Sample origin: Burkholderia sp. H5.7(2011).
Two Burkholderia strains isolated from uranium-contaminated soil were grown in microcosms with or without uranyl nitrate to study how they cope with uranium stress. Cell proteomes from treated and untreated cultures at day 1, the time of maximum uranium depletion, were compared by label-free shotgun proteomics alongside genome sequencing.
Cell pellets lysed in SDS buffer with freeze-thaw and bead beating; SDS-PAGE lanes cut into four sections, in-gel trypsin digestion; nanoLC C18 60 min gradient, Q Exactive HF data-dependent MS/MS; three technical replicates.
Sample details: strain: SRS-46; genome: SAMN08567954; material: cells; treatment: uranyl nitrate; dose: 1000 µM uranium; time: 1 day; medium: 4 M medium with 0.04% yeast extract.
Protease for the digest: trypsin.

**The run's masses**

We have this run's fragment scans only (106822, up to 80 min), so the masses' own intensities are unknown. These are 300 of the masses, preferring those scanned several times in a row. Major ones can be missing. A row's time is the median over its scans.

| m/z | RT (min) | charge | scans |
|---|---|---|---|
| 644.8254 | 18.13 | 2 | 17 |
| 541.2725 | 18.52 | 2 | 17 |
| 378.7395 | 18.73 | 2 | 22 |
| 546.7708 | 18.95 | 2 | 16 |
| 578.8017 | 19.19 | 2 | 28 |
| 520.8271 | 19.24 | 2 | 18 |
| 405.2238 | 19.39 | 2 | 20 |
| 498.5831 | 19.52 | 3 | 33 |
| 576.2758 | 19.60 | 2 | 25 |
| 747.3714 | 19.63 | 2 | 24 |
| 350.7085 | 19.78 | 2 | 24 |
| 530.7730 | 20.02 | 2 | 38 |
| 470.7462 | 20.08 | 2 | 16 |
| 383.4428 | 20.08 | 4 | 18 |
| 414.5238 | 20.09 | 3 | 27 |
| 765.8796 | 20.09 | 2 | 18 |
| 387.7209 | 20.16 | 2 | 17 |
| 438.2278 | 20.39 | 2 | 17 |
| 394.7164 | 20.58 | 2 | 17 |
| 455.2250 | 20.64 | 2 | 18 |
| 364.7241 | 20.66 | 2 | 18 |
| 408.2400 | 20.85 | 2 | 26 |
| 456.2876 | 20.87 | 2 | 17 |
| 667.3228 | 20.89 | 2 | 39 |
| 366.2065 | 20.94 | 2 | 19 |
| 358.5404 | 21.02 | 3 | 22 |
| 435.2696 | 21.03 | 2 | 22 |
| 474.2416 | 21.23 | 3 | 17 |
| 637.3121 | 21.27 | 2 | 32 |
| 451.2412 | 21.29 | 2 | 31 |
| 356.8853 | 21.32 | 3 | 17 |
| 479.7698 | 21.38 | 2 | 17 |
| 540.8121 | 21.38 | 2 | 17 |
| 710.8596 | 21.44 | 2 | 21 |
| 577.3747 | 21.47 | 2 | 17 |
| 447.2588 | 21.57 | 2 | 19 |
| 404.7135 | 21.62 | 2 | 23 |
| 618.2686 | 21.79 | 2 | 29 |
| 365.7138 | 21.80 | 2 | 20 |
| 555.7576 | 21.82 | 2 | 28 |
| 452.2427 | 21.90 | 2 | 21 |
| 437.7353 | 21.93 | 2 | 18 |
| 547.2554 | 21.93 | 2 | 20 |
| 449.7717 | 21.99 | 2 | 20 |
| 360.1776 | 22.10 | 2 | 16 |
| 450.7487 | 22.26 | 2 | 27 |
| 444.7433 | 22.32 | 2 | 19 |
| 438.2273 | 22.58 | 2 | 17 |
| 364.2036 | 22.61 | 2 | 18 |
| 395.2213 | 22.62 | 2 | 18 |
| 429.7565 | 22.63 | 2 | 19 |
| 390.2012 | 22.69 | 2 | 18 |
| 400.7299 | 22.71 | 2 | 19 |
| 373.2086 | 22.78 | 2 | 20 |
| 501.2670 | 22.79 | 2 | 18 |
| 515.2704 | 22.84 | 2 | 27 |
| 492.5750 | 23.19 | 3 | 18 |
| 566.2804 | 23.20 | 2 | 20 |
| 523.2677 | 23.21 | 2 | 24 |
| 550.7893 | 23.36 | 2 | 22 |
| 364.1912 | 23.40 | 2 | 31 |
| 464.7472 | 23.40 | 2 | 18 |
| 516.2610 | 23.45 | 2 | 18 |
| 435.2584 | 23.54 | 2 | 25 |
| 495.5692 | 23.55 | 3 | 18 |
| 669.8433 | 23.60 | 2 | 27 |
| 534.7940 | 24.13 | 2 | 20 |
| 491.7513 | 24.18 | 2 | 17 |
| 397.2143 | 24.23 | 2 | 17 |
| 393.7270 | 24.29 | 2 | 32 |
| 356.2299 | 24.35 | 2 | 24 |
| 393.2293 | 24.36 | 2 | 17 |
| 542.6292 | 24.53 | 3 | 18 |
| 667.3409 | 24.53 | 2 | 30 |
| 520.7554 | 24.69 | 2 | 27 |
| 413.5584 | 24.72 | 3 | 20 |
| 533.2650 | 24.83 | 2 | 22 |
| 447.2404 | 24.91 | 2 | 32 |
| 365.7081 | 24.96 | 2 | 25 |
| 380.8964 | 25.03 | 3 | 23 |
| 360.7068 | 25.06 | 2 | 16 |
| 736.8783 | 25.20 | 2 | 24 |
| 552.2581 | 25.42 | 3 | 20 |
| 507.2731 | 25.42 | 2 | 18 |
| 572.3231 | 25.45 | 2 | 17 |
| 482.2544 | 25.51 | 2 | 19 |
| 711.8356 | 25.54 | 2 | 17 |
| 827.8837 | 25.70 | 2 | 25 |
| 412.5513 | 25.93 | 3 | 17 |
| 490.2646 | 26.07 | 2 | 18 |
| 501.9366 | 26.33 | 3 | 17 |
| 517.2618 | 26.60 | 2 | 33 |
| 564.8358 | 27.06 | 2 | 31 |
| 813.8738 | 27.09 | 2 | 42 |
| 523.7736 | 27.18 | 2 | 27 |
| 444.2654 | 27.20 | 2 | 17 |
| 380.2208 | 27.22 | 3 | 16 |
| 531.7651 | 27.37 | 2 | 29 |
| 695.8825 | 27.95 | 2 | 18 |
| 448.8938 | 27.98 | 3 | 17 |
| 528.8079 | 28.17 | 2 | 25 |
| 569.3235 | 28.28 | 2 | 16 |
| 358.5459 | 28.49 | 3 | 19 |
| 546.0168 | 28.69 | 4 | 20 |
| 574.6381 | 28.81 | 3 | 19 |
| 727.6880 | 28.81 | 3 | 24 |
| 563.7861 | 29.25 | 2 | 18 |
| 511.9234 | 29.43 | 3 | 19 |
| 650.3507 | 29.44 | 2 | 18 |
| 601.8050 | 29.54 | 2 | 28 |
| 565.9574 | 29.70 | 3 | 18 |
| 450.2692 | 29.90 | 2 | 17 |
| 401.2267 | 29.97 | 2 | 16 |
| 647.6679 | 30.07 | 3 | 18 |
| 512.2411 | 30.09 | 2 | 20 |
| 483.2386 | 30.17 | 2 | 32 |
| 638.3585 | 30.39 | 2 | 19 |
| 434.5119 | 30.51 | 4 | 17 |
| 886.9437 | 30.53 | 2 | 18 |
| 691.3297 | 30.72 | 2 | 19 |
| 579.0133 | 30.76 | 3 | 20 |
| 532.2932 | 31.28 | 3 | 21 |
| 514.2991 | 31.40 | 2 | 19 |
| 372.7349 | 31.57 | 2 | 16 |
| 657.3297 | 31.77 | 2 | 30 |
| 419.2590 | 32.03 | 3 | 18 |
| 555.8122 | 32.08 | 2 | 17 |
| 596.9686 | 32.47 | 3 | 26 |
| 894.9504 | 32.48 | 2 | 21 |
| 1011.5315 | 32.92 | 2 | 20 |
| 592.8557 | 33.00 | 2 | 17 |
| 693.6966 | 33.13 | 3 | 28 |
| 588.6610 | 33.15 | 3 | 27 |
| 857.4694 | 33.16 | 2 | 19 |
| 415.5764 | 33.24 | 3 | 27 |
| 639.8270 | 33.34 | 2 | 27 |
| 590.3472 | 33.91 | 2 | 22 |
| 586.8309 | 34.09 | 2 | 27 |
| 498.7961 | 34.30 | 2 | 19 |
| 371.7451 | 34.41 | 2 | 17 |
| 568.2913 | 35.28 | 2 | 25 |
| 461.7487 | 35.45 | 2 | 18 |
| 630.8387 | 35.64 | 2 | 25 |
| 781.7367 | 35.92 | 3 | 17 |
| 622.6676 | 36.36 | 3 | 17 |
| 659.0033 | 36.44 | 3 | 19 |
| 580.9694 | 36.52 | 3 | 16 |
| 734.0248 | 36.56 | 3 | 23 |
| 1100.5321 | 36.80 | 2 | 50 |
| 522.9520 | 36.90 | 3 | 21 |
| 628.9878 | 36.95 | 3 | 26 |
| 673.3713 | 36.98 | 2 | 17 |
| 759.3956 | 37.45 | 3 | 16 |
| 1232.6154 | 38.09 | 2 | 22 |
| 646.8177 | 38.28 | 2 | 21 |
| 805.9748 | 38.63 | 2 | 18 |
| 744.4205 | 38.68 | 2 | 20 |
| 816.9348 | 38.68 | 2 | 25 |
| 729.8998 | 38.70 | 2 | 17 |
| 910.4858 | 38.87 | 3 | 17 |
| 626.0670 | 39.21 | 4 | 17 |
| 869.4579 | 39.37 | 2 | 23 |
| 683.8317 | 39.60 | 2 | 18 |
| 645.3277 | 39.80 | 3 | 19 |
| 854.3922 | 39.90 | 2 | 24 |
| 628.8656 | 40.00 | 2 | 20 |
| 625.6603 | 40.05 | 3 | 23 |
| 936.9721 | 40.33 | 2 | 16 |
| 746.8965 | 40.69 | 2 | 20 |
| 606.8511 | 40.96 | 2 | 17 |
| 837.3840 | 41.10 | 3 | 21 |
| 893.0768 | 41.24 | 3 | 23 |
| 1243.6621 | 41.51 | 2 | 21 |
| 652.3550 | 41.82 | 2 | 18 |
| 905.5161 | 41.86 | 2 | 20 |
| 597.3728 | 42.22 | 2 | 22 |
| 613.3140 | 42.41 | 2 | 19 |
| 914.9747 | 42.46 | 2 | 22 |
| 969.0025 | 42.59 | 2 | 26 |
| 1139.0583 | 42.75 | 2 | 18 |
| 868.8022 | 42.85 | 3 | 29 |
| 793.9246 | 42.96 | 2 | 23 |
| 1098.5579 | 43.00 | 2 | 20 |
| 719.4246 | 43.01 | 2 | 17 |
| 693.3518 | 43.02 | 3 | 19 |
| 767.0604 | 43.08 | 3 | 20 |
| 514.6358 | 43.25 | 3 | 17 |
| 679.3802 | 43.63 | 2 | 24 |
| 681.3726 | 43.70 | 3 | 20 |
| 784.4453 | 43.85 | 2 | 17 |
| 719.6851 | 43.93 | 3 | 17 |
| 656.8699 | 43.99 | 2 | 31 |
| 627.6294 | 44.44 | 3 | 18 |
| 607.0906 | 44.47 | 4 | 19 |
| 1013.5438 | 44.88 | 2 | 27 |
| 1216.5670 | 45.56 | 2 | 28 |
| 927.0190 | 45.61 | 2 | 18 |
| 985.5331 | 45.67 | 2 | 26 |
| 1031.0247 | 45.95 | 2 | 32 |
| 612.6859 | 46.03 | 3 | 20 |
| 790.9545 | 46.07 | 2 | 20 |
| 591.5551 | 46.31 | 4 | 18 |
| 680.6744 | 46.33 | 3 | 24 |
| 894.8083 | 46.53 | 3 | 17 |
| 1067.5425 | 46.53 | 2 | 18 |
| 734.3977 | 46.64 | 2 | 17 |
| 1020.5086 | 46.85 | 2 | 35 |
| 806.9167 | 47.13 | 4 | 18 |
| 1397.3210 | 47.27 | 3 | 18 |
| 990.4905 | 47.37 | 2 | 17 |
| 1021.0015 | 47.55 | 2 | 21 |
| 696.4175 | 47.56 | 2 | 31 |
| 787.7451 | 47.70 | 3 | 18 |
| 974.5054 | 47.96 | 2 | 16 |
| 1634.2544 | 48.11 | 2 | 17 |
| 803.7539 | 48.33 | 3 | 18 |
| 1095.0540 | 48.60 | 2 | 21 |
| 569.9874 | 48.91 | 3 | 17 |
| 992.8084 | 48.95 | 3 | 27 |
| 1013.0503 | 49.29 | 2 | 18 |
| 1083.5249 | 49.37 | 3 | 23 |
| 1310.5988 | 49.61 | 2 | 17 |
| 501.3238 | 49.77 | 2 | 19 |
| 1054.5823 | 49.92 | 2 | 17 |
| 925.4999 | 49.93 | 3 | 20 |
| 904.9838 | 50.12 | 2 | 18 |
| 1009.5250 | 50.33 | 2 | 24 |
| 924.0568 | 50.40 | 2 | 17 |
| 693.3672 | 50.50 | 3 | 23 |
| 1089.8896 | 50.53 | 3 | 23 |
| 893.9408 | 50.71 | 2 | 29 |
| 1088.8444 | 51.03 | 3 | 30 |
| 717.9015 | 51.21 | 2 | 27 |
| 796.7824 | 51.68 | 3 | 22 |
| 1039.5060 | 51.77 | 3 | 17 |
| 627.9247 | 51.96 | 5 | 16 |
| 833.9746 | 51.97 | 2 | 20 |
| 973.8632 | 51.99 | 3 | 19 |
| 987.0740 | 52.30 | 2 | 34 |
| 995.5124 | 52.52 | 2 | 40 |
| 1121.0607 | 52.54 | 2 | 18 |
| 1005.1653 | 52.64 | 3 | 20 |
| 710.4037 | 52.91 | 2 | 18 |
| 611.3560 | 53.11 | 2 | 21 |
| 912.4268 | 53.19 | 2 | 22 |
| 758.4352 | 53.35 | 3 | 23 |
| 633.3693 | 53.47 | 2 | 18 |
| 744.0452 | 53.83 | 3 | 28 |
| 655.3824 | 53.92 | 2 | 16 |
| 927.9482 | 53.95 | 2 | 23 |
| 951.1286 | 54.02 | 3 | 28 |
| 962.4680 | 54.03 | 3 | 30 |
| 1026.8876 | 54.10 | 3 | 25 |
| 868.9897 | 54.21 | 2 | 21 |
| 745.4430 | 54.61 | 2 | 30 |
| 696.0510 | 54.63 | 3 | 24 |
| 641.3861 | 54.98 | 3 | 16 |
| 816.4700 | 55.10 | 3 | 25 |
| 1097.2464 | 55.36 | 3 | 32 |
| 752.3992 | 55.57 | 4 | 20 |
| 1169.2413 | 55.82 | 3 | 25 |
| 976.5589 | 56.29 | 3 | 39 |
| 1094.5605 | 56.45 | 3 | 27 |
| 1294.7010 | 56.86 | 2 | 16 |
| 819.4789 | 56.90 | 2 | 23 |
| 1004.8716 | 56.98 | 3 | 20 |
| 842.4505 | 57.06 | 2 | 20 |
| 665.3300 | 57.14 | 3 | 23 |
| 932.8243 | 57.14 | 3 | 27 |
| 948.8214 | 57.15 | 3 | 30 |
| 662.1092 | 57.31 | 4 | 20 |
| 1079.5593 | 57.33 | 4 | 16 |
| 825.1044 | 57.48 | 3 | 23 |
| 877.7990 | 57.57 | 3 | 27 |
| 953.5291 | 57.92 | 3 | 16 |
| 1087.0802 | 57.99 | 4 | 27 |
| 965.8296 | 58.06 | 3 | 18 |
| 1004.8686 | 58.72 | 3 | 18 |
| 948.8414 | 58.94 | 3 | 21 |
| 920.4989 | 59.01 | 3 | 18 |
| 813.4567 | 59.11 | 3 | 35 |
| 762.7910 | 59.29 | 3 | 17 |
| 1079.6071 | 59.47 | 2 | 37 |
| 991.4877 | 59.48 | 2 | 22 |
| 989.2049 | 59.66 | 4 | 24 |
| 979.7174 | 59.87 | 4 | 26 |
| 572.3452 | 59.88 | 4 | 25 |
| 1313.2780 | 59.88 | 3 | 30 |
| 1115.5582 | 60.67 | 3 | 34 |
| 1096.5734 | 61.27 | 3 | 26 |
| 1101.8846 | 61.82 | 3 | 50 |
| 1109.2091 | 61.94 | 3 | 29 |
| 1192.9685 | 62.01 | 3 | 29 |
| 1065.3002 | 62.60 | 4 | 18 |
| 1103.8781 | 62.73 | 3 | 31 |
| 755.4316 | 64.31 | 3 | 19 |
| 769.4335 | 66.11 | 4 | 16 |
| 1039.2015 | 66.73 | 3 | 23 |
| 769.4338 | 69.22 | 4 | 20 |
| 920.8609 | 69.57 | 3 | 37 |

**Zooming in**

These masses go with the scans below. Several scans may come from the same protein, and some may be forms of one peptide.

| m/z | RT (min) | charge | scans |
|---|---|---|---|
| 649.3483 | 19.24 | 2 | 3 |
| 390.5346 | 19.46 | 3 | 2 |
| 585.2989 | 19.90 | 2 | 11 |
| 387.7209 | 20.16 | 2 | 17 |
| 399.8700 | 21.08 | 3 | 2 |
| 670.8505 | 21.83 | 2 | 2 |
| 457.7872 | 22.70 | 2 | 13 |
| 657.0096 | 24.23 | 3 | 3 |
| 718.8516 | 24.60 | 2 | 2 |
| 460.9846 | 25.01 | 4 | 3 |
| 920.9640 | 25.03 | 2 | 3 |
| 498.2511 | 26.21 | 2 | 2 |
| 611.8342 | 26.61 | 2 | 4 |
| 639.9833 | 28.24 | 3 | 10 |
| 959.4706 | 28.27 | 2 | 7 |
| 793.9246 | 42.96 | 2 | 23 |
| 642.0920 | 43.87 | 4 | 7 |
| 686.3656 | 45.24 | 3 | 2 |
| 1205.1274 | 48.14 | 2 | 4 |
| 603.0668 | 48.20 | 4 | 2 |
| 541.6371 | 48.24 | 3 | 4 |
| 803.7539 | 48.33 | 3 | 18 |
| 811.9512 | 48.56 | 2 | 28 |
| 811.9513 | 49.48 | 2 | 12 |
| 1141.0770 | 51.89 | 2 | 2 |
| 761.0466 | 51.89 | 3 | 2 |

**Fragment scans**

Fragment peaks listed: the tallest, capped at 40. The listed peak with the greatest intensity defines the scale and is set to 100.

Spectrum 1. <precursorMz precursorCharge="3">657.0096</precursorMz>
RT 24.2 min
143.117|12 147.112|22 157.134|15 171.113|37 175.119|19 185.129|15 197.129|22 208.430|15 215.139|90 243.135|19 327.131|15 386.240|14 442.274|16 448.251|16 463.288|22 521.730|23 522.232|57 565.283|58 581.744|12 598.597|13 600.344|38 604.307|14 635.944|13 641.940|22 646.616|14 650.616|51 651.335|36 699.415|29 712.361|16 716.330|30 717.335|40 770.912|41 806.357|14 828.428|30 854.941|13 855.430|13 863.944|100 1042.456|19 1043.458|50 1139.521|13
First choice: ELADSRNQGDALVHSTKK, very likely, 90%
Protein: Chaperone protein DnaK (dnaK, P42373, Burkholderia cepacia)
Assigned peaks:
147.112 → y1
157.134 → internal LA-CO
185.129 → internal LA
215.139 → a2
243.135 → b2
442.274 → y8++
463.288 → y4
600.344 → y5
651.335 → precursor-NH3+++
699.415 → y6
770.912 → y14++
828.428 → y15++
854.941 → y16-H2O++
855.430 → y16-NH3++
863.944 → y16++

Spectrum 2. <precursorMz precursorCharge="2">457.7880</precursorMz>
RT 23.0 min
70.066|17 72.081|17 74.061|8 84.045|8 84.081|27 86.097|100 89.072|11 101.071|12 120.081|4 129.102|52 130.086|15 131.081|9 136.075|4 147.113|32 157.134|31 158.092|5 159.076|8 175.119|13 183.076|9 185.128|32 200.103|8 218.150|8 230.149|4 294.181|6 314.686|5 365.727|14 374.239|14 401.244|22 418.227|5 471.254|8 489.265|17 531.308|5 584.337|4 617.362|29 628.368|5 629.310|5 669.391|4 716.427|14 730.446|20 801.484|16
First choice: IAIKDAGVK, near certain, 99%
Protein: Chaperone protein DnaK (dnaK, P42373, Burkholderia cepacia)
Assigned peaks:
72.081 → immonium V
84.081 → immonium K-NH3
86.097 → immonium L/I
129.102 → y1-H2O
130.086 → y1-NH3
147.113 → y1
157.134 → a2
185.128 → b2
365.727 → y7++
374.239 → y4
401.244 → y8++
471.254 → y5-H2O
489.265 → y5
617.362 → y6
669.391 → b7
730.446 → y7
801.484 → y8

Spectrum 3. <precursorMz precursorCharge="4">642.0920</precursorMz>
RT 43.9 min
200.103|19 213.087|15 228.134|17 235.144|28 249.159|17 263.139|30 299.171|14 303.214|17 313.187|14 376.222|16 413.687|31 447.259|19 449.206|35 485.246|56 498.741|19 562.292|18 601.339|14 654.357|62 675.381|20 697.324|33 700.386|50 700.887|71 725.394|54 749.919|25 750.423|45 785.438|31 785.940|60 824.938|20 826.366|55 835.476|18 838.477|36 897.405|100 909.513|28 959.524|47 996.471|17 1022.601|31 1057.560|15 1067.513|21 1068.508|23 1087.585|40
First choice: RDVNPDEAVAVGAAIQGQVLSGDRK, near certain, 99%
Protein: Chaperone protein DnaK (dnaK, P42373, Burkholderia cepacia)
Assigned peaks:
200.103 → internal GAA
213.087 → internal PD
228.134 → internal QV
299.171 → internal IQG
303.214 → y2
313.187 → internal AIQ
413.687 → b7++
449.206 → b8++
485.246 → b4
498.741 → b9++
562.292 → y5
675.381 → y6
697.324 → b6
700.386 → y14++
700.887 → y14++ 13C
749.919 → y15++
750.423 → y15++ 13C
785.438 → y16++
826.366 → b7
897.405 → b8
959.524 → y9
996.471 → b9
1067.513 → b10
1068.508 → b10 13C
1087.585 → y10

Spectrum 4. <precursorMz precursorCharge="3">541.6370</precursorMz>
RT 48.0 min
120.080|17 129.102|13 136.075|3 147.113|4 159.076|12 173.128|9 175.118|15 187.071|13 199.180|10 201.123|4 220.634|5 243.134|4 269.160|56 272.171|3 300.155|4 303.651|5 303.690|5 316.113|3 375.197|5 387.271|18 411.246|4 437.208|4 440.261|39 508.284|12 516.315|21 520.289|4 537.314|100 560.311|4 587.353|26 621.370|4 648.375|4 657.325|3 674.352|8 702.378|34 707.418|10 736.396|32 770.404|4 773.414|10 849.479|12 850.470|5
First choice: LLGEFNLEGIPPAPR, near certain, 99%
Protein: Chaperone protein DnaK (dnaK, P42373, Burkholderia cepacia)
Assigned peaks:
120.080 → immonium F
159.076 → internal GE-CO
175.118 → y1
187.071 → internal GE
199.180 → a2
220.634 → y4++
243.134 → internal LE
269.160 → y5++
272.171 → y2
300.155 → internal LGE
440.261 → y4
520.289 → y5-NH3
537.314 → y5
560.311 → b5
657.325 → b6-NH3
674.352 → b6
707.418 → y7
770.404 → b7-NH3

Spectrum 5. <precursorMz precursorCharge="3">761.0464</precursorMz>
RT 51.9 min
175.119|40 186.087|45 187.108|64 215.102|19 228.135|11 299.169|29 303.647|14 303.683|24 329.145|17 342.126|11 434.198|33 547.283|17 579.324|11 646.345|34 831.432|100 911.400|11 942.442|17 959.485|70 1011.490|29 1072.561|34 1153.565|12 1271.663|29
First choice: DVNPDEAVAVGAAIQGQVLSGDR, very likely, 90%
Protein: Chaperone protein DnaK (dnaK, P42373, Burkholderia cepacia)
Assigned peaks:
175.119 → y1
186.087 → internal QG
187.108 → a2
215.102 → b2
228.135 → internal QV
299.169 → internal IQG
329.145 → b3
342.126 → internal PDE
434.198 → y4
547.283 → y5
646.345 → y6
831.432 → y8
911.400 → b9
959.485 → y9
1072.561 → y10
1271.663 → y13

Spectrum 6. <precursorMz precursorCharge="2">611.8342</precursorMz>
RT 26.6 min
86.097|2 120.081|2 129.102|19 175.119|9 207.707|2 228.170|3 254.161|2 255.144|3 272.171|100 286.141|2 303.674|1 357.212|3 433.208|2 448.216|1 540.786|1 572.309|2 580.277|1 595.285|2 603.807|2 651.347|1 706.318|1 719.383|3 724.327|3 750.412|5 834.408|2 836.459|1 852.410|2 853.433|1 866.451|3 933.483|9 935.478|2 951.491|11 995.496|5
First choice: VKEFFGKDPR, very likely, 95%
Protein: Chaperone protein DnaK (dnaK, P42373, Burkholderia cepacia)
Assigned peaks:
120.081 → immonium F
175.119 → y1
228.170 → b2
254.161 → y2-H2O
255.144 → y2-NH3
272.171 → y2
357.212 → b3
448.216 → internal FGKD
572.309 → y5
651.347 → b5
719.383 → y6
836.459 → b7
866.451 → y7
933.483 → b8-H2O
951.491 → b8
995.496 → y8

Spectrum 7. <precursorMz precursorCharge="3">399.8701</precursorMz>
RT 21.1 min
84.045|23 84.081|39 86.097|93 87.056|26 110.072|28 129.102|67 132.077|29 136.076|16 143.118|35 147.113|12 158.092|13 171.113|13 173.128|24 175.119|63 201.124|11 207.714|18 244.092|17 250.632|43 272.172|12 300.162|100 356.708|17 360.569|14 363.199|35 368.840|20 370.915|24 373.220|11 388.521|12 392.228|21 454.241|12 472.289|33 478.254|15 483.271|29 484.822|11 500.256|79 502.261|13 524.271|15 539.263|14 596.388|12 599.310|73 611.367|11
First choice: NQGDALVHS[Formyl]TK, toss-up, 55%; or NQGDALVHST[Formyl]K, long shot, 30%
The site of the modification is ambiguous.
Protein: Chaperone protein DnaK (dnaK, P42373, Burkholderia cepacia)
Assigned peaks under the best match:
84.045 → immonium Q-NH3
84.081 → immonium K-NH3
86.097 → immonium L/I
87.056 → a1
110.072 → immonium H
129.102 → y1-H2O
147.113 → y1
250.632 → y4++
300.162 → y5++
356.708 → y6++
363.199 → y3
392.228 → y7++
478.254 → y9++
500.256 → y4
599.310 → y5

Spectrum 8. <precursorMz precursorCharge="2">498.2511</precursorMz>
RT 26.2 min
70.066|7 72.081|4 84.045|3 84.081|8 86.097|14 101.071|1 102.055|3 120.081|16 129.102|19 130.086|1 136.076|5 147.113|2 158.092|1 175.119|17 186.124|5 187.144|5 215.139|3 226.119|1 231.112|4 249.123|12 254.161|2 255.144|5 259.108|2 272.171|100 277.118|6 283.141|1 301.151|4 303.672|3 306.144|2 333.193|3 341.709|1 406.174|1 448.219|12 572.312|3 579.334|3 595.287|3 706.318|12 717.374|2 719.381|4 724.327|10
Against scan 6, the neutral mass is about 227.17 Da lighter. Recurring here: scan 6's y1, y2, y5 and y6. Moved by the same mass: that scan's b8 to 724.327 (b6 here).
First choice: EFFGKDPR, very likely, 95%
Protein: Chaperone protein DnaK (dnaK, P42373, Burkholderia cepacia)
Assigned peaks:
70.066 → immonium P
84.045 → immonium E-H2O
84.081 → immonium K-NH3
102.055 → a1
120.081 → immonium F
158.092 → y1-NH3
175.119 → y1
186.124 → internal GK
249.123 → a2
254.161 → y2-H2O
255.144 → y2-NH3
259.108 → b2-H2O
272.171 → y2
277.118 → b2
301.151 → internal GKD
333.193 → internal FGK
406.174 → b3-H2O
448.219 → internal FGKD
572.312 → y5
706.318 → b6-H2O
719.381 → y6
724.327 → b6

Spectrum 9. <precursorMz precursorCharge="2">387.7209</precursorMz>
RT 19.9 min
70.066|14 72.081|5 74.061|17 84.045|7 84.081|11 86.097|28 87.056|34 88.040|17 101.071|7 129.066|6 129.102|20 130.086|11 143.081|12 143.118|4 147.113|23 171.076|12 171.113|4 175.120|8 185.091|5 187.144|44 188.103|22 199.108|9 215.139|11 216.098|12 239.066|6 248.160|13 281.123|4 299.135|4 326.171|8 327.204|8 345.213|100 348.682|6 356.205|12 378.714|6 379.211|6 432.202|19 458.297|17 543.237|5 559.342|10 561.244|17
First choice: NTTIPTK, near certain, 99%
Protein: Chaperone protein DnaK (dnaK, P42373, Burkholderia cepacia)
Assigned peaks:
70.066 → immonium P
74.061 → immonium T
84.081 → immonium K-NH3
86.097 → immonium L/I
87.056 → a1
129.102 → y1-H2O
130.086 → y1-NH3
147.113 → y1
171.113 → internal PT-CO
187.144 → internal TI-CO
188.103 → a2
199.108 → internal PT
215.139 → internal TI
216.098 → b2
248.160 → y2
299.135 → b3-H2O
327.204 → y3-H2O
345.213 → y3
378.714 → precursor-H2O++
379.211 → precursor-NH3++
458.297 → y4
559.342 → y5

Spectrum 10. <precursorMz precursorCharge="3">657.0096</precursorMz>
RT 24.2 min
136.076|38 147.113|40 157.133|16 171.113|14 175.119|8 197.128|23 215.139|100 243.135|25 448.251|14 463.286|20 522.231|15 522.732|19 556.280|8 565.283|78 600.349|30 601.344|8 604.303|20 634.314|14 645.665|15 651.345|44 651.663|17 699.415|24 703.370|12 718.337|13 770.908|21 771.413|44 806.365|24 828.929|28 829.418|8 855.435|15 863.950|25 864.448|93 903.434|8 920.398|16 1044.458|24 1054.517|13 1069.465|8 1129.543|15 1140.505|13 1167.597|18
Same precursor as scan 1 and at about the same time. Shared peaks include scan 1's b2, y1, y4, y5, y6, y14++ and y16++.
First choice: ELADSRNQGDALVHSTKK, very likely, 90%
Protein: Chaperone protein DnaK (dnaK, P42373, Burkholderia cepacia)
Assigned peaks:
147.113 → y1
215.139 → a2
243.135 → b2
463.286 → y4
600.349 → y5
651.345 → precursor-NH3+++
699.415 → y6
770.908 → y14++
855.435 → y16-NH3++
863.950 → y16++
903.434 → b17-NH3++
1069.465 → b10-NH3
1140.505 → b11-NH3

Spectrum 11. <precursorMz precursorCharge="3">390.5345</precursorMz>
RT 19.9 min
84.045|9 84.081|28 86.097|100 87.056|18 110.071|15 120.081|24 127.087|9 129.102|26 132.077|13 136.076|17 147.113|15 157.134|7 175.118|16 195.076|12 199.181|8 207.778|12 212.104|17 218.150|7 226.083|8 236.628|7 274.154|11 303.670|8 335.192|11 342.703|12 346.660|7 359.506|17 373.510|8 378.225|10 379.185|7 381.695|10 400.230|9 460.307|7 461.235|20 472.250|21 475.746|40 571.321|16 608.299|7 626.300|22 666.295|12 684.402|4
First choice: NQGDALVHSTK, near certain, 99%
Protein: Chaperone protein DnaK (dnaK, P42373, Burkholderia cepacia)
Assigned peaks:
84.045 → immonium Q-NH3
84.081 → immonium K-NH3
86.097 → immonium L/I
87.056 → a1
110.071 → immonium H
129.102 → y1-H2O
147.113 → y1
226.083 → b2-NH3
236.628 → y4++
335.192 → y3
342.703 → y6++
378.225 → y7++
472.250 → y4
571.321 → y5
684.402 → y6

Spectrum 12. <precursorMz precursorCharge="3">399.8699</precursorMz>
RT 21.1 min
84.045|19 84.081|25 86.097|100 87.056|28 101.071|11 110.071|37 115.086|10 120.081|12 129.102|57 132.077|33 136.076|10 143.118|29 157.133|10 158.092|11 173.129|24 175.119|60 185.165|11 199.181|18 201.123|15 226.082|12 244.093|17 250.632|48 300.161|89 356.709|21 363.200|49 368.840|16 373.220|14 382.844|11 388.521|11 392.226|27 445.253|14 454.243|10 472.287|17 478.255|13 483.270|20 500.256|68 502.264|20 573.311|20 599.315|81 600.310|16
Compared with scan 11, this peptide measures about 28.01 Da heavier. Moved by the same mass, divided by the ion's charge: that scan's y4 to 500.256, y4++ to 250.632, y5 to 599.315, y6++ to 356.709, y7++ to 392.226.
First choice: NQGDALVHS[Formyl]TK, toss-up, 55%; or NQGDALVHST[Formyl]K, long shot, 30%
The site of the modification is ambiguous.
Protein: Chaperone protein DnaK (dnaK, P42373, Burkholderia cepacia)
Assigned peaks under the best match:
84.045 → immonium Q-NH3
84.081 → immonium K-NH3
86.097 → immonium L/I
87.056 → a1
101.071 → immonium Q
110.071 → immonium H
226.082 → b2-NH3
250.632 → y4++
300.161 → y5++
356.709 → y6++
392.226 → y7++
478.255 → y9++
500.256 → y4
599.315 → y5

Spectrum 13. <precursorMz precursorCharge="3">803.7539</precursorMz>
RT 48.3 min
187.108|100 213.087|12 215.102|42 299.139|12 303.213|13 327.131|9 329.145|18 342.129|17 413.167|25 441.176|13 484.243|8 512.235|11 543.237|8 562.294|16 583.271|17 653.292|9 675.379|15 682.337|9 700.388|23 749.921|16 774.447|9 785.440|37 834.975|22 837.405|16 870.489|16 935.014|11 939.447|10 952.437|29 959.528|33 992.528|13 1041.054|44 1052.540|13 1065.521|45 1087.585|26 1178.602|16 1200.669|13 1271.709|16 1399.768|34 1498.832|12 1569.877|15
Against scan 5, this peptide measures about 128.12 Da heavier. The peaks in common include that scan's b2 and b3. Shifted by that mass: scan 5's y9 to 1087.585 (y10 here), y10 to 1200.669 (y11 here), y13 to 1399.768 (y14 here).
First choice: DVNPDEAVAVGAAIQGQVLSGDRK, near certain, 99%
Protein: Chaperone protein DnaK (dnaK, P42373, Burkholderia cepacia)
Assigned peaks:
187.108 → a2
213.087 → internal PD
215.102 → b2
303.213 → y2
327.131 → internal NPD
329.145 → b3
342.129 → internal PDE
413.167 → internal PDEA
512.235 → internal PDEAV
562.294 → y5
583.271 → internal PDEAVA
675.379 → y6
700.388 → y14++
749.921 → y15++
774.447 → y7
785.440 → y16++
834.975 → y17++
870.489 → y18++
935.014 → y19++
959.528 → y9
992.528 → y20++
1041.054 → y21++
1087.585 → y10
1200.669 → y11
1271.709 → y12
1399.768 → y14
1498.832 → y15
1569.877 → y16

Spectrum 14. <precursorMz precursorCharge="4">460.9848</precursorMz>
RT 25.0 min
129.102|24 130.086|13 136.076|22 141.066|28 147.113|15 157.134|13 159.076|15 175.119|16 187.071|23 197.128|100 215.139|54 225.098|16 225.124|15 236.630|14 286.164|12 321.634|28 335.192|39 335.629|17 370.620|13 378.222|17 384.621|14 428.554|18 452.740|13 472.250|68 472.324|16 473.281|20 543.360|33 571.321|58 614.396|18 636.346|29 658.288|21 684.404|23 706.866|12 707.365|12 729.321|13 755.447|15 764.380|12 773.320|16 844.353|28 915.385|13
Relative to scan 1, this peptide measures about 128.10 Da lighter. Recurring here: that scan's y1. Shifted by that mass, divided by the ion's charge: scan 1's y4 to 335.192 (y3 here), y5 to 472.250 (y4 here), y6 to 571.321 (y5 here), y8++ to 378.222 (y7++ here), y14++ to 706.866 (y13++ here).
First choice: ELADSRNQGDALVHSTK, near certain, 99%
Protein: Chaperone protein DnaK (dnaK, P42373, Burkholderia cepacia)
Assigned peaks:
129.102 → y1-H2O
130.086 → y1-NH3
147.113 → y1
215.139 → a2
225.124 → b2-H2O
236.630 → y4++
286.164 → y5++
335.192 → y3
378.222 → y7++
472.250 → y4
571.321 → y5
684.404 → y6
706.866 → y13++
707.365 → y13++ 13C
755.447 → y7
764.380 → y14++

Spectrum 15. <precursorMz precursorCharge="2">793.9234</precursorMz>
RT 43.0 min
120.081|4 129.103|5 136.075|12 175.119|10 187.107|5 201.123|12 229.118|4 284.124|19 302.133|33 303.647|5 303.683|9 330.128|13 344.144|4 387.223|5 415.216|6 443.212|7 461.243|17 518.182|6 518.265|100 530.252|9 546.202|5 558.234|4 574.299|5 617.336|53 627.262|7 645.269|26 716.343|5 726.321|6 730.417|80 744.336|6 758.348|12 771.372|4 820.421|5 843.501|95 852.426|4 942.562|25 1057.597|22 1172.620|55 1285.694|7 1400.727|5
First choice: VSDIDDVILVGGQTR, near certain, 99%
Protein: Chaperone protein DnaK (dnaK, P42373, Burkholderia cepacia)
Assigned peaks:
175.119 → y1
187.107 → b2
201.123 → internal DI-CO
229.118 → internal DI
284.124 → b3-H2O
302.133 → b3
330.128 → internal DDV
344.144 → internal DID
387.223 → a4
415.216 → b4
443.212 → internal IDDV
461.243 → y4
518.265 → y5
617.336 → y6
627.262 → b6-H2O
645.269 → b6
716.343 → a7
726.321 → b7-H2O
730.417 → y7
744.336 → b7
843.501 → y8
942.562 → y9
1057.597 → y10
1172.620 → y11
1285.694 → y12
1400.727 → y13

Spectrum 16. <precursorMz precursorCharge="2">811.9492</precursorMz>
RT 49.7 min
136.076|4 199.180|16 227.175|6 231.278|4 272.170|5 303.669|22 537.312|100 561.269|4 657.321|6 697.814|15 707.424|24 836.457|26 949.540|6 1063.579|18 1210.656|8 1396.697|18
Same neutral mass as scan 4, in a different charge state, but 2 min later. The peaks in common include scan 4's y2, y5 and y7.
First choice: LLGEFNLEGIPPAPR, near certain, 99%
Protein: Chaperone protein DnaK (dnaK, P42373, Burkholderia cepacia)
Assigned peaks:
199.180 → a2
227.175 → b2
272.170 → y2
537.312 → y5
657.321 → b6-NH3
707.424 → y7
836.457 → y8
949.540 → y9
1063.579 → y10
1210.656 → y11
1396.697 → y13

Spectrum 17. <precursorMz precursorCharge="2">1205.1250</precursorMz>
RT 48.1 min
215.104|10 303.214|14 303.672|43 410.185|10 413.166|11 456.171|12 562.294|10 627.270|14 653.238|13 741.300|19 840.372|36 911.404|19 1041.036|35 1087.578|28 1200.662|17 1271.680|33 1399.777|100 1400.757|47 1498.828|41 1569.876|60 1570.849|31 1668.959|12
Same neutral mass as scan 13, at another charge and at about the same time. Shared peaks include that scan's y2, y5, y10, y11, y14, y15, y16 and y21++.
First choice: DVNPDEAVAVGAAIQGQVLSGDRK, very likely, 90%
Protein: Chaperone protein DnaK (dnaK, P42373, Burkholderia cepacia)
Assigned peaks:
215.104 → b2
303.214 → y2
413.166 → internal PDEA
456.171 → internal NPDE
562.294 → y5
653.238 → b6-NH3
741.300 → b7
840.372 → b8
911.404 → b9
1041.036 → y21++
1087.578 → y10
1200.662 → y11
1399.777 → y14
1498.828 → y15
1569.876 → y16
1668.959 → y17

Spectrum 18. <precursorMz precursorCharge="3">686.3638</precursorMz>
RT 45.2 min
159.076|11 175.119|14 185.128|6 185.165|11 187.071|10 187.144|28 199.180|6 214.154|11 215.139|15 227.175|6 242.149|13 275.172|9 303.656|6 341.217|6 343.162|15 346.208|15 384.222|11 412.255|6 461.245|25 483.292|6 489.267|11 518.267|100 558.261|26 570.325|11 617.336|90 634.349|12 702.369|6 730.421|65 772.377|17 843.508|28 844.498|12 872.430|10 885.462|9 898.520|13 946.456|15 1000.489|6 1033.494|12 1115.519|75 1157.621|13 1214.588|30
Compared with scan 15, this peptide measures about 470.24 Da heavier. The peaks in common include that scan's y1, y4, y5, y6, y7 and y8. Shifted by that mass: that scan's b3 to 772.377 (b8 here), b4 to 885.462 (b9 here), b6 to 1115.519 (b11 here), b7 to 1214.588 (b12 here).
First choice: DAGVKVSDIDDVILVGGQTR, near certain, 99%
Protein: Chaperone protein DnaK (dnaK, P42373, Burkholderia cepacia)
Assigned peaks:
159.076 → a2
175.119 → y1
187.071 → b2
199.180 → internal IL-CO
227.175 → internal IL
343.162 → b4
461.245 → y4
518.267 → y5
558.261 → b11++
570.325 → b6
617.336 → y6
634.349 → y12-H2O++
730.421 → y7
772.377 → b8
843.508 → y8
885.462 → b9
1000.489 → b10
1115.519 → b11
1214.588 → b12

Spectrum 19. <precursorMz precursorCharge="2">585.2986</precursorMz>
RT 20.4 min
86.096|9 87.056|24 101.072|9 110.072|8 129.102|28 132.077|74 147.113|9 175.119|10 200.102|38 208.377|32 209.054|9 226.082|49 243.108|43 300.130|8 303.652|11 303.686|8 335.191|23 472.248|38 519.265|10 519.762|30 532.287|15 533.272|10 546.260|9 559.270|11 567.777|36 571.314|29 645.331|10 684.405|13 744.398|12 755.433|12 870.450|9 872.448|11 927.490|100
The same neutral mass as scan 11, at another charge. Recurring here: that scan's y1, y3, y4, y5 and y6.
First choice: NQGDALVHSTK, near certain, 99%
Protein: Chaperone protein DnaK (dnaK, P42373, Burkholderia cepacia)
Assigned peaks:
86.096 → immonium L/I
87.056 → a1
101.072 → immonium Q
110.072 → immonium H
129.102 → y1-H2O
147.113 → y1
226.082 → b2-NH3
243.108 → b2
300.130 → b3
335.191 → y3
472.248 → y4
519.265 → y10-H2O++
519.762 → y10-NH3++
571.314 → y5
684.405 → y6
755.433 → y7
927.490 → y9

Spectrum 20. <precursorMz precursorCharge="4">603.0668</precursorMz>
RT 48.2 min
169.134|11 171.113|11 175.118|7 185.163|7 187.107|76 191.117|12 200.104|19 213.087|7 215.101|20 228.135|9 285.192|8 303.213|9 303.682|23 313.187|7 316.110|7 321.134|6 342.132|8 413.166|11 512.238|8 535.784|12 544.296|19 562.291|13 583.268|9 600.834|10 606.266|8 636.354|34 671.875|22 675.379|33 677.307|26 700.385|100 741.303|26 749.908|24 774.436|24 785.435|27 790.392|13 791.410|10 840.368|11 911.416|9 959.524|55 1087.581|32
Same neutral mass as scan 13, at another charge and at about the same time. Shared peaks include scan 13's y5, y6, y7, y9, y10, y14++, y15++ and y16++.
First choice: DVNPDEAVAVGAAIQGQVLSGDRK, near certain, 99%
Protein: Chaperone protein DnaK (dnaK, P42373, Burkholderia cepacia)
Assigned peaks:
171.113 → internal AV
187.107 → a2
200.104 → internal GAA
213.087 → internal PD
215.101 → b2
228.135 → internal QV
303.213 → y2
313.187 → internal AIQ
316.110 → internal DEA
413.166 → internal PDEA
535.784 → y10-NH3++
544.296 → y10++
562.291 → y5
583.268 → internal PDEAVA
600.834 → y11++
636.354 → y12++
671.875 → y13++
675.379 → y6
700.385 → y14++
741.303 → b7
749.908 → y15++
774.436 → y7
785.435 → y16++
840.368 → b8
911.416 → b9
959.524 → y9
1087.581 → y10

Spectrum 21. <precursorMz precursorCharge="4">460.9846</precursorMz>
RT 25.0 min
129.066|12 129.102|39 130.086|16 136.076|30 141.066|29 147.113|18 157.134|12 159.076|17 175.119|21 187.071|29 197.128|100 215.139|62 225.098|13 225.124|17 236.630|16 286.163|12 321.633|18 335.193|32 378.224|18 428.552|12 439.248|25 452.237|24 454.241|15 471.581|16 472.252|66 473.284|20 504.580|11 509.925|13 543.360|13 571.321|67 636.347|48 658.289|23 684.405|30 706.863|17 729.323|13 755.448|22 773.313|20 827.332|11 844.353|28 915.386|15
The same precursor as scan 14 and at about the same time. Recurring here: scan 14's y4, y4++, y5, y5++, y6, y7, y7++ and y13++.
First choice: ELADSRNQGDALVHSTK, near certain, 99%
Protein: Chaperone protein DnaK (dnaK, P42373, Burkholderia cepacia)
Assigned peaks:
129.102 → y1-H2O
130.086 → y1-NH3
147.113 → y1
159.076 → internal AD-CO
187.071 → internal AD
215.139 → a2
225.098 → internal HS
225.124 → b2-H2O
236.630 → y4++
286.163 → y5++
335.193 → y3
378.224 → y7++
454.241 → y4-H2O
471.581 → y13+++
472.252 → y4
509.925 → y14+++
571.321 → y5
684.405 → y6
706.863 → y13++
755.448 → y7

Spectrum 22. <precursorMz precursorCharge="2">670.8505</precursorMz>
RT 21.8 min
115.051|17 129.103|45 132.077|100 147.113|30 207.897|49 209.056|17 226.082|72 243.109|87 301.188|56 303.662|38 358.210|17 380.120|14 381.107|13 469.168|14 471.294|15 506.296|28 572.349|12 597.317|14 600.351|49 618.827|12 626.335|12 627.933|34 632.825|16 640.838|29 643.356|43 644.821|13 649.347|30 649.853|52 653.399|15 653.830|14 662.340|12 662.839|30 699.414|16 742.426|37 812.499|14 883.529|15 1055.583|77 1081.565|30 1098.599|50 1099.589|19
First choice: NQGDALVHSTK[Carbamyl]K, long shot, 35%
Protein: Chaperone protein DnaK (dnaK, P42373, Burkholderia cepacia), if the peptide is right
Assigned peaks:
129.103 → y1-H2O
147.113 → y1
226.082 → b2-NH3
243.109 → b2
301.188 → y2-NH3
469.168 → b5-NH3
506.296 → y4
626.335 → y5-NH3
643.356 → y5
662.340 → precursor-NH3++
742.426 → y6
1081.565 → y10-NH3
1098.599 → y10

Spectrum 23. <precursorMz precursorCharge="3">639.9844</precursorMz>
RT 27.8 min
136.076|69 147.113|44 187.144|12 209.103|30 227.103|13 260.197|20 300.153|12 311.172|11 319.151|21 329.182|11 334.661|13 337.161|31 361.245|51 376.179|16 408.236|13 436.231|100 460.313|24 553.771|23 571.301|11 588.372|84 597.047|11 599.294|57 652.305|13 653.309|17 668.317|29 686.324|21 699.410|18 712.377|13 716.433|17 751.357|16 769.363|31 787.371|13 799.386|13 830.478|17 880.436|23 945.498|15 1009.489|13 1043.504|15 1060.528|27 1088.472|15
First choice: HAQVYSTADDNQGAVTIK, near certain, 99%
Protein: Chaperone protein DnaK (dnaK, P42373, Burkholderia cepacia)
Assigned peaks:
136.076 → immonium Y
147.113 → y1
209.103 → b2
260.197 → y2
300.153 → b5++
319.151 → b3-H2O
329.182 → internal GAVT
334.661 → b6-H2O++
337.161 → b3
361.245 → y3
408.236 → a4
436.231 → b4
460.313 → y4
571.301 → a5
588.372 → y6
599.294 → b5
668.317 → b6-H2O
686.324 → b6
699.410 → y7-NH3
716.433 → y7
769.363 → b7-H2O
787.371 → b7
830.478 → y8
945.498 → y9
1043.504 → y10-NH3
1060.528 → y10
1088.472 → b10

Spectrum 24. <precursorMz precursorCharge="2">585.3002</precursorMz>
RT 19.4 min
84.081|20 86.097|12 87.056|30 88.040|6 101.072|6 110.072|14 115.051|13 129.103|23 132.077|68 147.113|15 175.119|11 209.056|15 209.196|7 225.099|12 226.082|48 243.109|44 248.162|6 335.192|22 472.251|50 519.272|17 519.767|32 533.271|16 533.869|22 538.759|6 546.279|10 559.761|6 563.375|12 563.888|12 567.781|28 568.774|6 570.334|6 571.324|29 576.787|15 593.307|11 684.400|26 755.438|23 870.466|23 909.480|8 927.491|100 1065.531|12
The same precursor as scan 19. The peaks in common include that scan's b2, y1, y3, y4, y5, y6, y7 and y9.
First choice: NQGDALVHSTK, near certain, 99%
Protein: Chaperone protein DnaK (dnaK, P42373, Burkholderia cepacia)
Assigned peaks:
84.081 → immonium K-NH3
86.097 → immonium L/I
87.056 → a1
88.040 → immonium D
101.072 → immonium Q
110.072 → immonium H
129.103 → y1-H2O
147.113 → y1
225.099 → b2-H2O
226.082 → b2-NH3
243.109 → b2
248.162 → y2
335.192 → y3
472.251 → y4
519.272 → y10-H2O++
519.767 → y10-NH3++
571.324 → y5
576.787 → precursor-NH3++
684.400 → y6
755.438 → y7
870.466 → y8
909.480 → y9-H2O
927.491 → y9

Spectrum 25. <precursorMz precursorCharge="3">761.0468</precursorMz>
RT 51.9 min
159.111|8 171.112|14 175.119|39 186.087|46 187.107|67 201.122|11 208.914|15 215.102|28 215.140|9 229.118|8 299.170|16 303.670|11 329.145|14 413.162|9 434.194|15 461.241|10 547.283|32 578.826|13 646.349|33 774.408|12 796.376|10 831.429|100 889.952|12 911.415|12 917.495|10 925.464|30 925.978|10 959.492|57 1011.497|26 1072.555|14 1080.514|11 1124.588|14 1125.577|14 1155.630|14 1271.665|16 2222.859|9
Same precursor as scan 5 and at about the same time. Recurring here: scan 5's b9, y1, y4, y5, y6, y8, y9 and y13.
First choice: DVNPDEAVAVGAAIQGQVLSGDR, very likely, 90%
Protein: Chaperone protein DnaK (dnaK, P42373, Burkholderia cepacia)
Assigned peaks:
171.112 → internal AV
175.119 → y1
186.087 → internal QG
187.107 → a2
201.122 → internal LS
215.102 → b2
299.170 → internal IQG
329.145 → b3
413.162 → internal PDEA
434.194 → y4
547.283 → y5
646.349 → y6
774.408 → y7
831.429 → y8
911.415 → b9
959.492 → y9
1271.665 → y13

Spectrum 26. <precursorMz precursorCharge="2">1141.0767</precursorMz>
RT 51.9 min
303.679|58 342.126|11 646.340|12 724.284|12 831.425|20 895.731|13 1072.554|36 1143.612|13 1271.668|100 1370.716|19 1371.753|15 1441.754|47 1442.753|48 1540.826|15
The same neutral mass as scan 25, at another charge and at about the same time. Shared peaks include that scan's y6, y8 and y13.
First choice: DVNPDEAVAVGAAIQGQVLSGDR, very likely, 90%
Protein: Chaperone protein DnaK (dnaK, P42373, Burkholderia cepacia)
Assigned peaks:
342.126 → internal PDE
646.340 → y6
724.284 → b7-NH3
831.425 → y8
1072.554 → y10
1143.612 → y11
1271.668 → y13
1370.716 → y14
1441.754 → y15
1442.753 → y15 13C
1540.826 → y16

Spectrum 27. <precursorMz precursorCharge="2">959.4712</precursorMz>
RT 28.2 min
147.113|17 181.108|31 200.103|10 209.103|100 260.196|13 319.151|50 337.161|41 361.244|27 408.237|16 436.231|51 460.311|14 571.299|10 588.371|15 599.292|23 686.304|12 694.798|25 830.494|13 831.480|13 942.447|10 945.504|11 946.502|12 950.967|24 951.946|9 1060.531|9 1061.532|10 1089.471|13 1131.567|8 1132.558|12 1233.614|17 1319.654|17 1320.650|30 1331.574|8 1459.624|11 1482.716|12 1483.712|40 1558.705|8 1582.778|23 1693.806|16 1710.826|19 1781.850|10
Same neutral mass as scan 23, in a different charge state and at about the same time. Shared peaks include that scan's b5, y1, y2, y3, y4, y6, y9 and y10.
First choice: HAQVYSTADDNQGAVTIK, near certain, 99%
Protein: Chaperone protein DnaK (dnaK, P42373, Burkholderia cepacia)
Assigned peaks:
147.113 → y1
181.108 → a2
200.103 → internal AQ
209.103 → b2
260.196 → y2
319.151 → b3-H2O
337.161 → b3
361.244 → y3
408.237 → a4
436.231 → b4
460.311 → y4
571.299 → a5
588.371 → y6
599.292 → b5
945.504 → y9
946.502 → y9 13C
950.967 → precursor-NH3++
1060.531 → y10
1061.532 → y10 13C
1131.567 → y11
1319.654 → y13
1482.716 → y14

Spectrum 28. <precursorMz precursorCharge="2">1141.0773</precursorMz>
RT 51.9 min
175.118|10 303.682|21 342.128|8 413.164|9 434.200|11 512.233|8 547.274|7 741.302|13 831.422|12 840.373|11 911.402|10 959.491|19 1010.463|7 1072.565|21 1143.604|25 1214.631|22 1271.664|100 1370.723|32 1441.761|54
Same precursor as scan 26 and at about the same time. Shared peaks include that scan's y8, y10, y11, y13, y14 and y15.
First choice: DVNPDEAVAVGAAIQGQVLSGDR, near certain, 99%
Protein: Chaperone protein DnaK (dnaK, P42373, Burkholderia cepacia)
Assigned peaks:
175.118 → y1
342.128 → internal PDE
413.164 → internal PDEA
434.200 → y4
512.233 → internal PDEAV
547.274 → y5
741.302 → b7
831.422 → y8
840.373 → b8
911.402 → b9
959.491 → y9
1010.463 → b10
1072.565 → y10
1143.604 → y11
1214.631 → y12
1271.664 → y13
1370.723 → y14
1441.761 → y15

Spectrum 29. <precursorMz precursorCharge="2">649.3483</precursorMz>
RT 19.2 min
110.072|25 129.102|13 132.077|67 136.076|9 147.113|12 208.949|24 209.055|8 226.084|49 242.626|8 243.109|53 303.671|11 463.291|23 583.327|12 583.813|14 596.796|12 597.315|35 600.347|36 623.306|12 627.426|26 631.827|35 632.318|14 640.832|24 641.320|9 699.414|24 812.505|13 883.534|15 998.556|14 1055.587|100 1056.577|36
Relative to scan 24, this peptide measures about 128.10 Da heavier. Recurring here: that scan's b2 and y1. Shifted by that mass: that scan's y3 to 463.291 (y4 here), y4 to 600.347 (y5 here), y5 to 699.414 (y6 here), y6 to 812.505 (y7 here), y7 to 883.534 (y8 here).
First choice: NQGDALVHSTKK, near certain, 99%
Protein: Chaperone protein DnaK (dnaK, P42373, Burkholderia cepacia)
Assigned peaks:
110.072 → immonium H
129.102 → y1-H2O
147.113 → y1
226.084 → b2-NH3
243.109 → b2
463.291 → y4
583.327 → y5-NH3
583.813 → y11-NH3++
600.347 → y5
640.832 → precursor-NH3++
699.414 → y6
812.505 → y7
883.534 → y8
998.556 → y9
1055.587 → y10

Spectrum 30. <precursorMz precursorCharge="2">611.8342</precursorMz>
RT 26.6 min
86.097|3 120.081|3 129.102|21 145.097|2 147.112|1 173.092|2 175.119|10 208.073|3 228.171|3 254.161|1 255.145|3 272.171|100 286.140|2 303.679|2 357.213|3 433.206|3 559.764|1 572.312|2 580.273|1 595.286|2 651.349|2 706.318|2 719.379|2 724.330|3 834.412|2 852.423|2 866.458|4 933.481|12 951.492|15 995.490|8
The same precursor as scan 6 and at about the same time. Recurring here: scan 6's b5, b8, y1, y2, y5, y6, y7 and y8.
First choice: VKEFFGKDPR, near certain, 98%
Protein: Chaperone protein DnaK (dnaK, P42373, Burkholderia cepacia)
Assigned peaks:
120.081 → immonium F
175.119 → y1
228.171 → b2
254.161 → y2-H2O
255.145 → y2-NH3
272.171 → y2
357.213 → b3
572.312 → y5
651.349 → b5
719.379 → y6
866.458 → y7
933.481 → b8-H2O
951.492 → b8
995.490 → y8

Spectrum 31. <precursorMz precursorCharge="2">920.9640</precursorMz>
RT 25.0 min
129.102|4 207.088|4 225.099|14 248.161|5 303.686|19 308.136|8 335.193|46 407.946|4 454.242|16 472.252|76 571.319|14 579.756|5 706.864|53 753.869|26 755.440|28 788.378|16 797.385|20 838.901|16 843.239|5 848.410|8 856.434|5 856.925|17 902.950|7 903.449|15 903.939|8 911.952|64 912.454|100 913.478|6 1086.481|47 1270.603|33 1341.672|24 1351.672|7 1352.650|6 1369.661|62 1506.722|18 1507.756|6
Same neutral mass as scan 14, in a different charge state and at about the same time. The peaks in common include that scan's y3, y4, y5, y7 and y13++.
First choice: ELADSRNQGDALVHSTK, very likely, 90%
Protein: Chaperone protein DnaK (dnaK, P42373, Burkholderia cepacia)
Assigned peaks:
129.102 → y1-H2O
207.088 → internal HS-H2O
225.099 → internal HS
248.161 → y2
335.193 → y3
454.242 → y4-H2O
472.252 → y4
571.319 → y5
706.864 → y13++
753.869 → b14++
755.440 → y7
788.378 → b15-H2O++
797.385 → b15++
838.901 → b16-H2O++
856.434 → y16++
911.952 → precursor-H2O++
912.454 → precursor-NH3++
1086.481 → b10
1270.603 → b12
1341.672 → a13
1351.672 → b13-H2O
1352.650 → b13-NH3
1369.661 → b13
1506.722 → b14

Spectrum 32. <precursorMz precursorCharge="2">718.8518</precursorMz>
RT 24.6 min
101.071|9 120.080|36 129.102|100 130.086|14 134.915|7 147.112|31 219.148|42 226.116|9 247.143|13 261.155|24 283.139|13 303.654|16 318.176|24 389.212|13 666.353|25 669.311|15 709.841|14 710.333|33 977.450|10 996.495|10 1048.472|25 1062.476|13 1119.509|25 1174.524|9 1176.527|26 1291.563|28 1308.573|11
First choice: VFQGEREMAAGNK, near certain, 99%
Protein: Chaperone protein DnaK (dnaK, P42373, Burkholderia cepacia)
Assigned peaks:
101.071 → immonium Q
120.080 → immonium F
129.102 → y1-H2O
130.086 → y1-NH3
147.112 → y1
219.148 → a2
247.143 → b2
261.155 → y2
318.176 → y3
389.212 → y4
669.311 → y12++
709.841 → precursor-H2O++
710.333 → precursor-NH3++
977.450 → b8
1048.472 → b9
1062.476 → y10
1119.509 → b10
1176.527 → b11

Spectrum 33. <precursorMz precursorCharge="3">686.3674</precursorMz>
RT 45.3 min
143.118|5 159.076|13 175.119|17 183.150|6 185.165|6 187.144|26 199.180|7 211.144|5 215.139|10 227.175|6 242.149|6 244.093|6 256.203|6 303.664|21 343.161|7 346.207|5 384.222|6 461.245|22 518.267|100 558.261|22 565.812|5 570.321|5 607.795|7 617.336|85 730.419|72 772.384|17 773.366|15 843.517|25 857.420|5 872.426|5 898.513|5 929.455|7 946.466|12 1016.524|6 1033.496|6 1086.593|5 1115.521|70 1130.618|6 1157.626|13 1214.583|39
The same precursor as scan 18 and at about the same time. The peaks in common include scan 18's b11++, b12, y1, y4, y5, y6, y7 and y8.
First choice: DAGVKVSDIDDVILVGGQTR, near certain, 99%
Protein: Chaperone protein DnaK (dnaK, P42373, Burkholderia cepacia)
Assigned peaks:
159.076 → a2
175.119 → y1
199.180 → internal IL-CO
227.175 → internal IL
244.093 → b3
343.161 → b4
461.245 → y4
518.267 → y5
558.261 → b11++
570.321 → b6
607.795 → b12++
617.336 → y6
730.419 → y7
772.384 → b8
843.517 → y8
898.513 → y17-H2O++
1115.521 → b11
1214.583 → b12

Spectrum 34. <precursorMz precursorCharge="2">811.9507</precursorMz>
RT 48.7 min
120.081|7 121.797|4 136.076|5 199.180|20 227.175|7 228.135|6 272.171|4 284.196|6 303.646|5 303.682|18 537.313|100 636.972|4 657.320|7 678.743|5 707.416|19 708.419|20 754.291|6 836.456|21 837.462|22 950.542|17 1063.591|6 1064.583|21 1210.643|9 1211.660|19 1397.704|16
The same neutral mass as scan 4, at another charge. Shared peaks include scan 4's y2, y5 and y7.
First choice: LLGEFNLEGIPPAPR, near certain, 99%
Protein: Chaperone protein DnaK (dnaK, P42373, Burkholderia cepacia)
Assigned peaks:
120.081 → immonium F
199.180 → a2
227.175 → b2
228.135 → internal NL
272.171 → y2
284.196 → b3
537.313 → y5
657.320 → b6-NH3
707.416 → y7
836.456 → y8
837.462 → y8 13C
1063.591 → y10
1210.643 → y11

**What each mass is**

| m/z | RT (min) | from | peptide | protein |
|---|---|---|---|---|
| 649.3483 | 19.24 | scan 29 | NQGDALVHSTKK | dnaK |
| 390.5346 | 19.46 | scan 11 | NQGDALVHSTK | dnaK |
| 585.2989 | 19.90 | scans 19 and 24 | NQGDALVHSTK | dnaK |
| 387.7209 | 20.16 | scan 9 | NTTIPTK | dnaK |
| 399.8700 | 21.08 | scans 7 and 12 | NQGDALVHS[Formyl]TK (site uncertain) | dnaK |
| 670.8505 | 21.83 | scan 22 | NQGDALVHSTK[Carbamyl]K (only a guess) | dnaK, if the peptide is right |
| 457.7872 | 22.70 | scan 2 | IAIKDAGVK | dnaK |
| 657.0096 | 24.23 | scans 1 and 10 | ELADSRNQGDALVHSTKK | dnaK |
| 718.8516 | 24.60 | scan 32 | VFQGEREMAAGNK | dnaK |
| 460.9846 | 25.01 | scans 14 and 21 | ELADSRNQGDALVHSTK | dnaK |
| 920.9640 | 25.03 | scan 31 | ELADSRNQGDALVHSTK | dnaK |
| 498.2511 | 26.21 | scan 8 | EFFGKDPR | dnaK |
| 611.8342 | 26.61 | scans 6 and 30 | VKEFFGKDPR | dnaK |
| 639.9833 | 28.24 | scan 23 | HAQVYSTADDNQGAVTIK | dnaK |
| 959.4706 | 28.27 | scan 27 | HAQVYSTADDNQGAVTIK | dnaK |
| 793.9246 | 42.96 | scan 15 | VSDIDDVILVGGQTR | dnaK |
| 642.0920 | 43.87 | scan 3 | RDVNPDEAVAVGAAIQGQVLSGDRK | dnaK |
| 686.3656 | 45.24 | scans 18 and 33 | DAGVKVSDIDDVILVGGQTR | dnaK |
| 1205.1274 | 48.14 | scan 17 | DVNPDEAVAVGAAIQGQVLSGDRK | dnaK |
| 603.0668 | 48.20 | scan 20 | DVNPDEAVAVGAAIQGQVLSGDRK | dnaK |
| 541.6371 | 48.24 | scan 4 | LLGEFNLEGIPPAPR | dnaK |
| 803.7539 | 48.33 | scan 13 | DVNPDEAVAVGAAIQGQVLSGDRK | dnaK |
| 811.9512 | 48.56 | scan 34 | LLGEFNLEGIPPAPR | dnaK |
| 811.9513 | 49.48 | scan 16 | LLGEFNLEGIPPAPR | dnaK |
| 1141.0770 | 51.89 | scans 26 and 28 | DVNPDEAVAVGAAIQGQVLSGDR | dnaK |
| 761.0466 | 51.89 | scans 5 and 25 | DVNPDEAVAVGAAIQGQVLSGDR | dnaK |

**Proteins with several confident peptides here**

- Scans 1, 2, 3, 4, 5, 6, 7, 8, 9, 10, 11, 12, 13, 14, 15, 16, 17, 18, 19, 20, 21, 23, 24, 25, 26, 27, 28, 29, 30, 31, 32, 33 and 34: 16 peptides of Chaperone protein DnaK (dnaK, P42373, Burkholderia cepacia). These scans cover residues 324-347, 355-389, 416-468 and 532-549 of its 650 residues. Scan 22 may belong here too.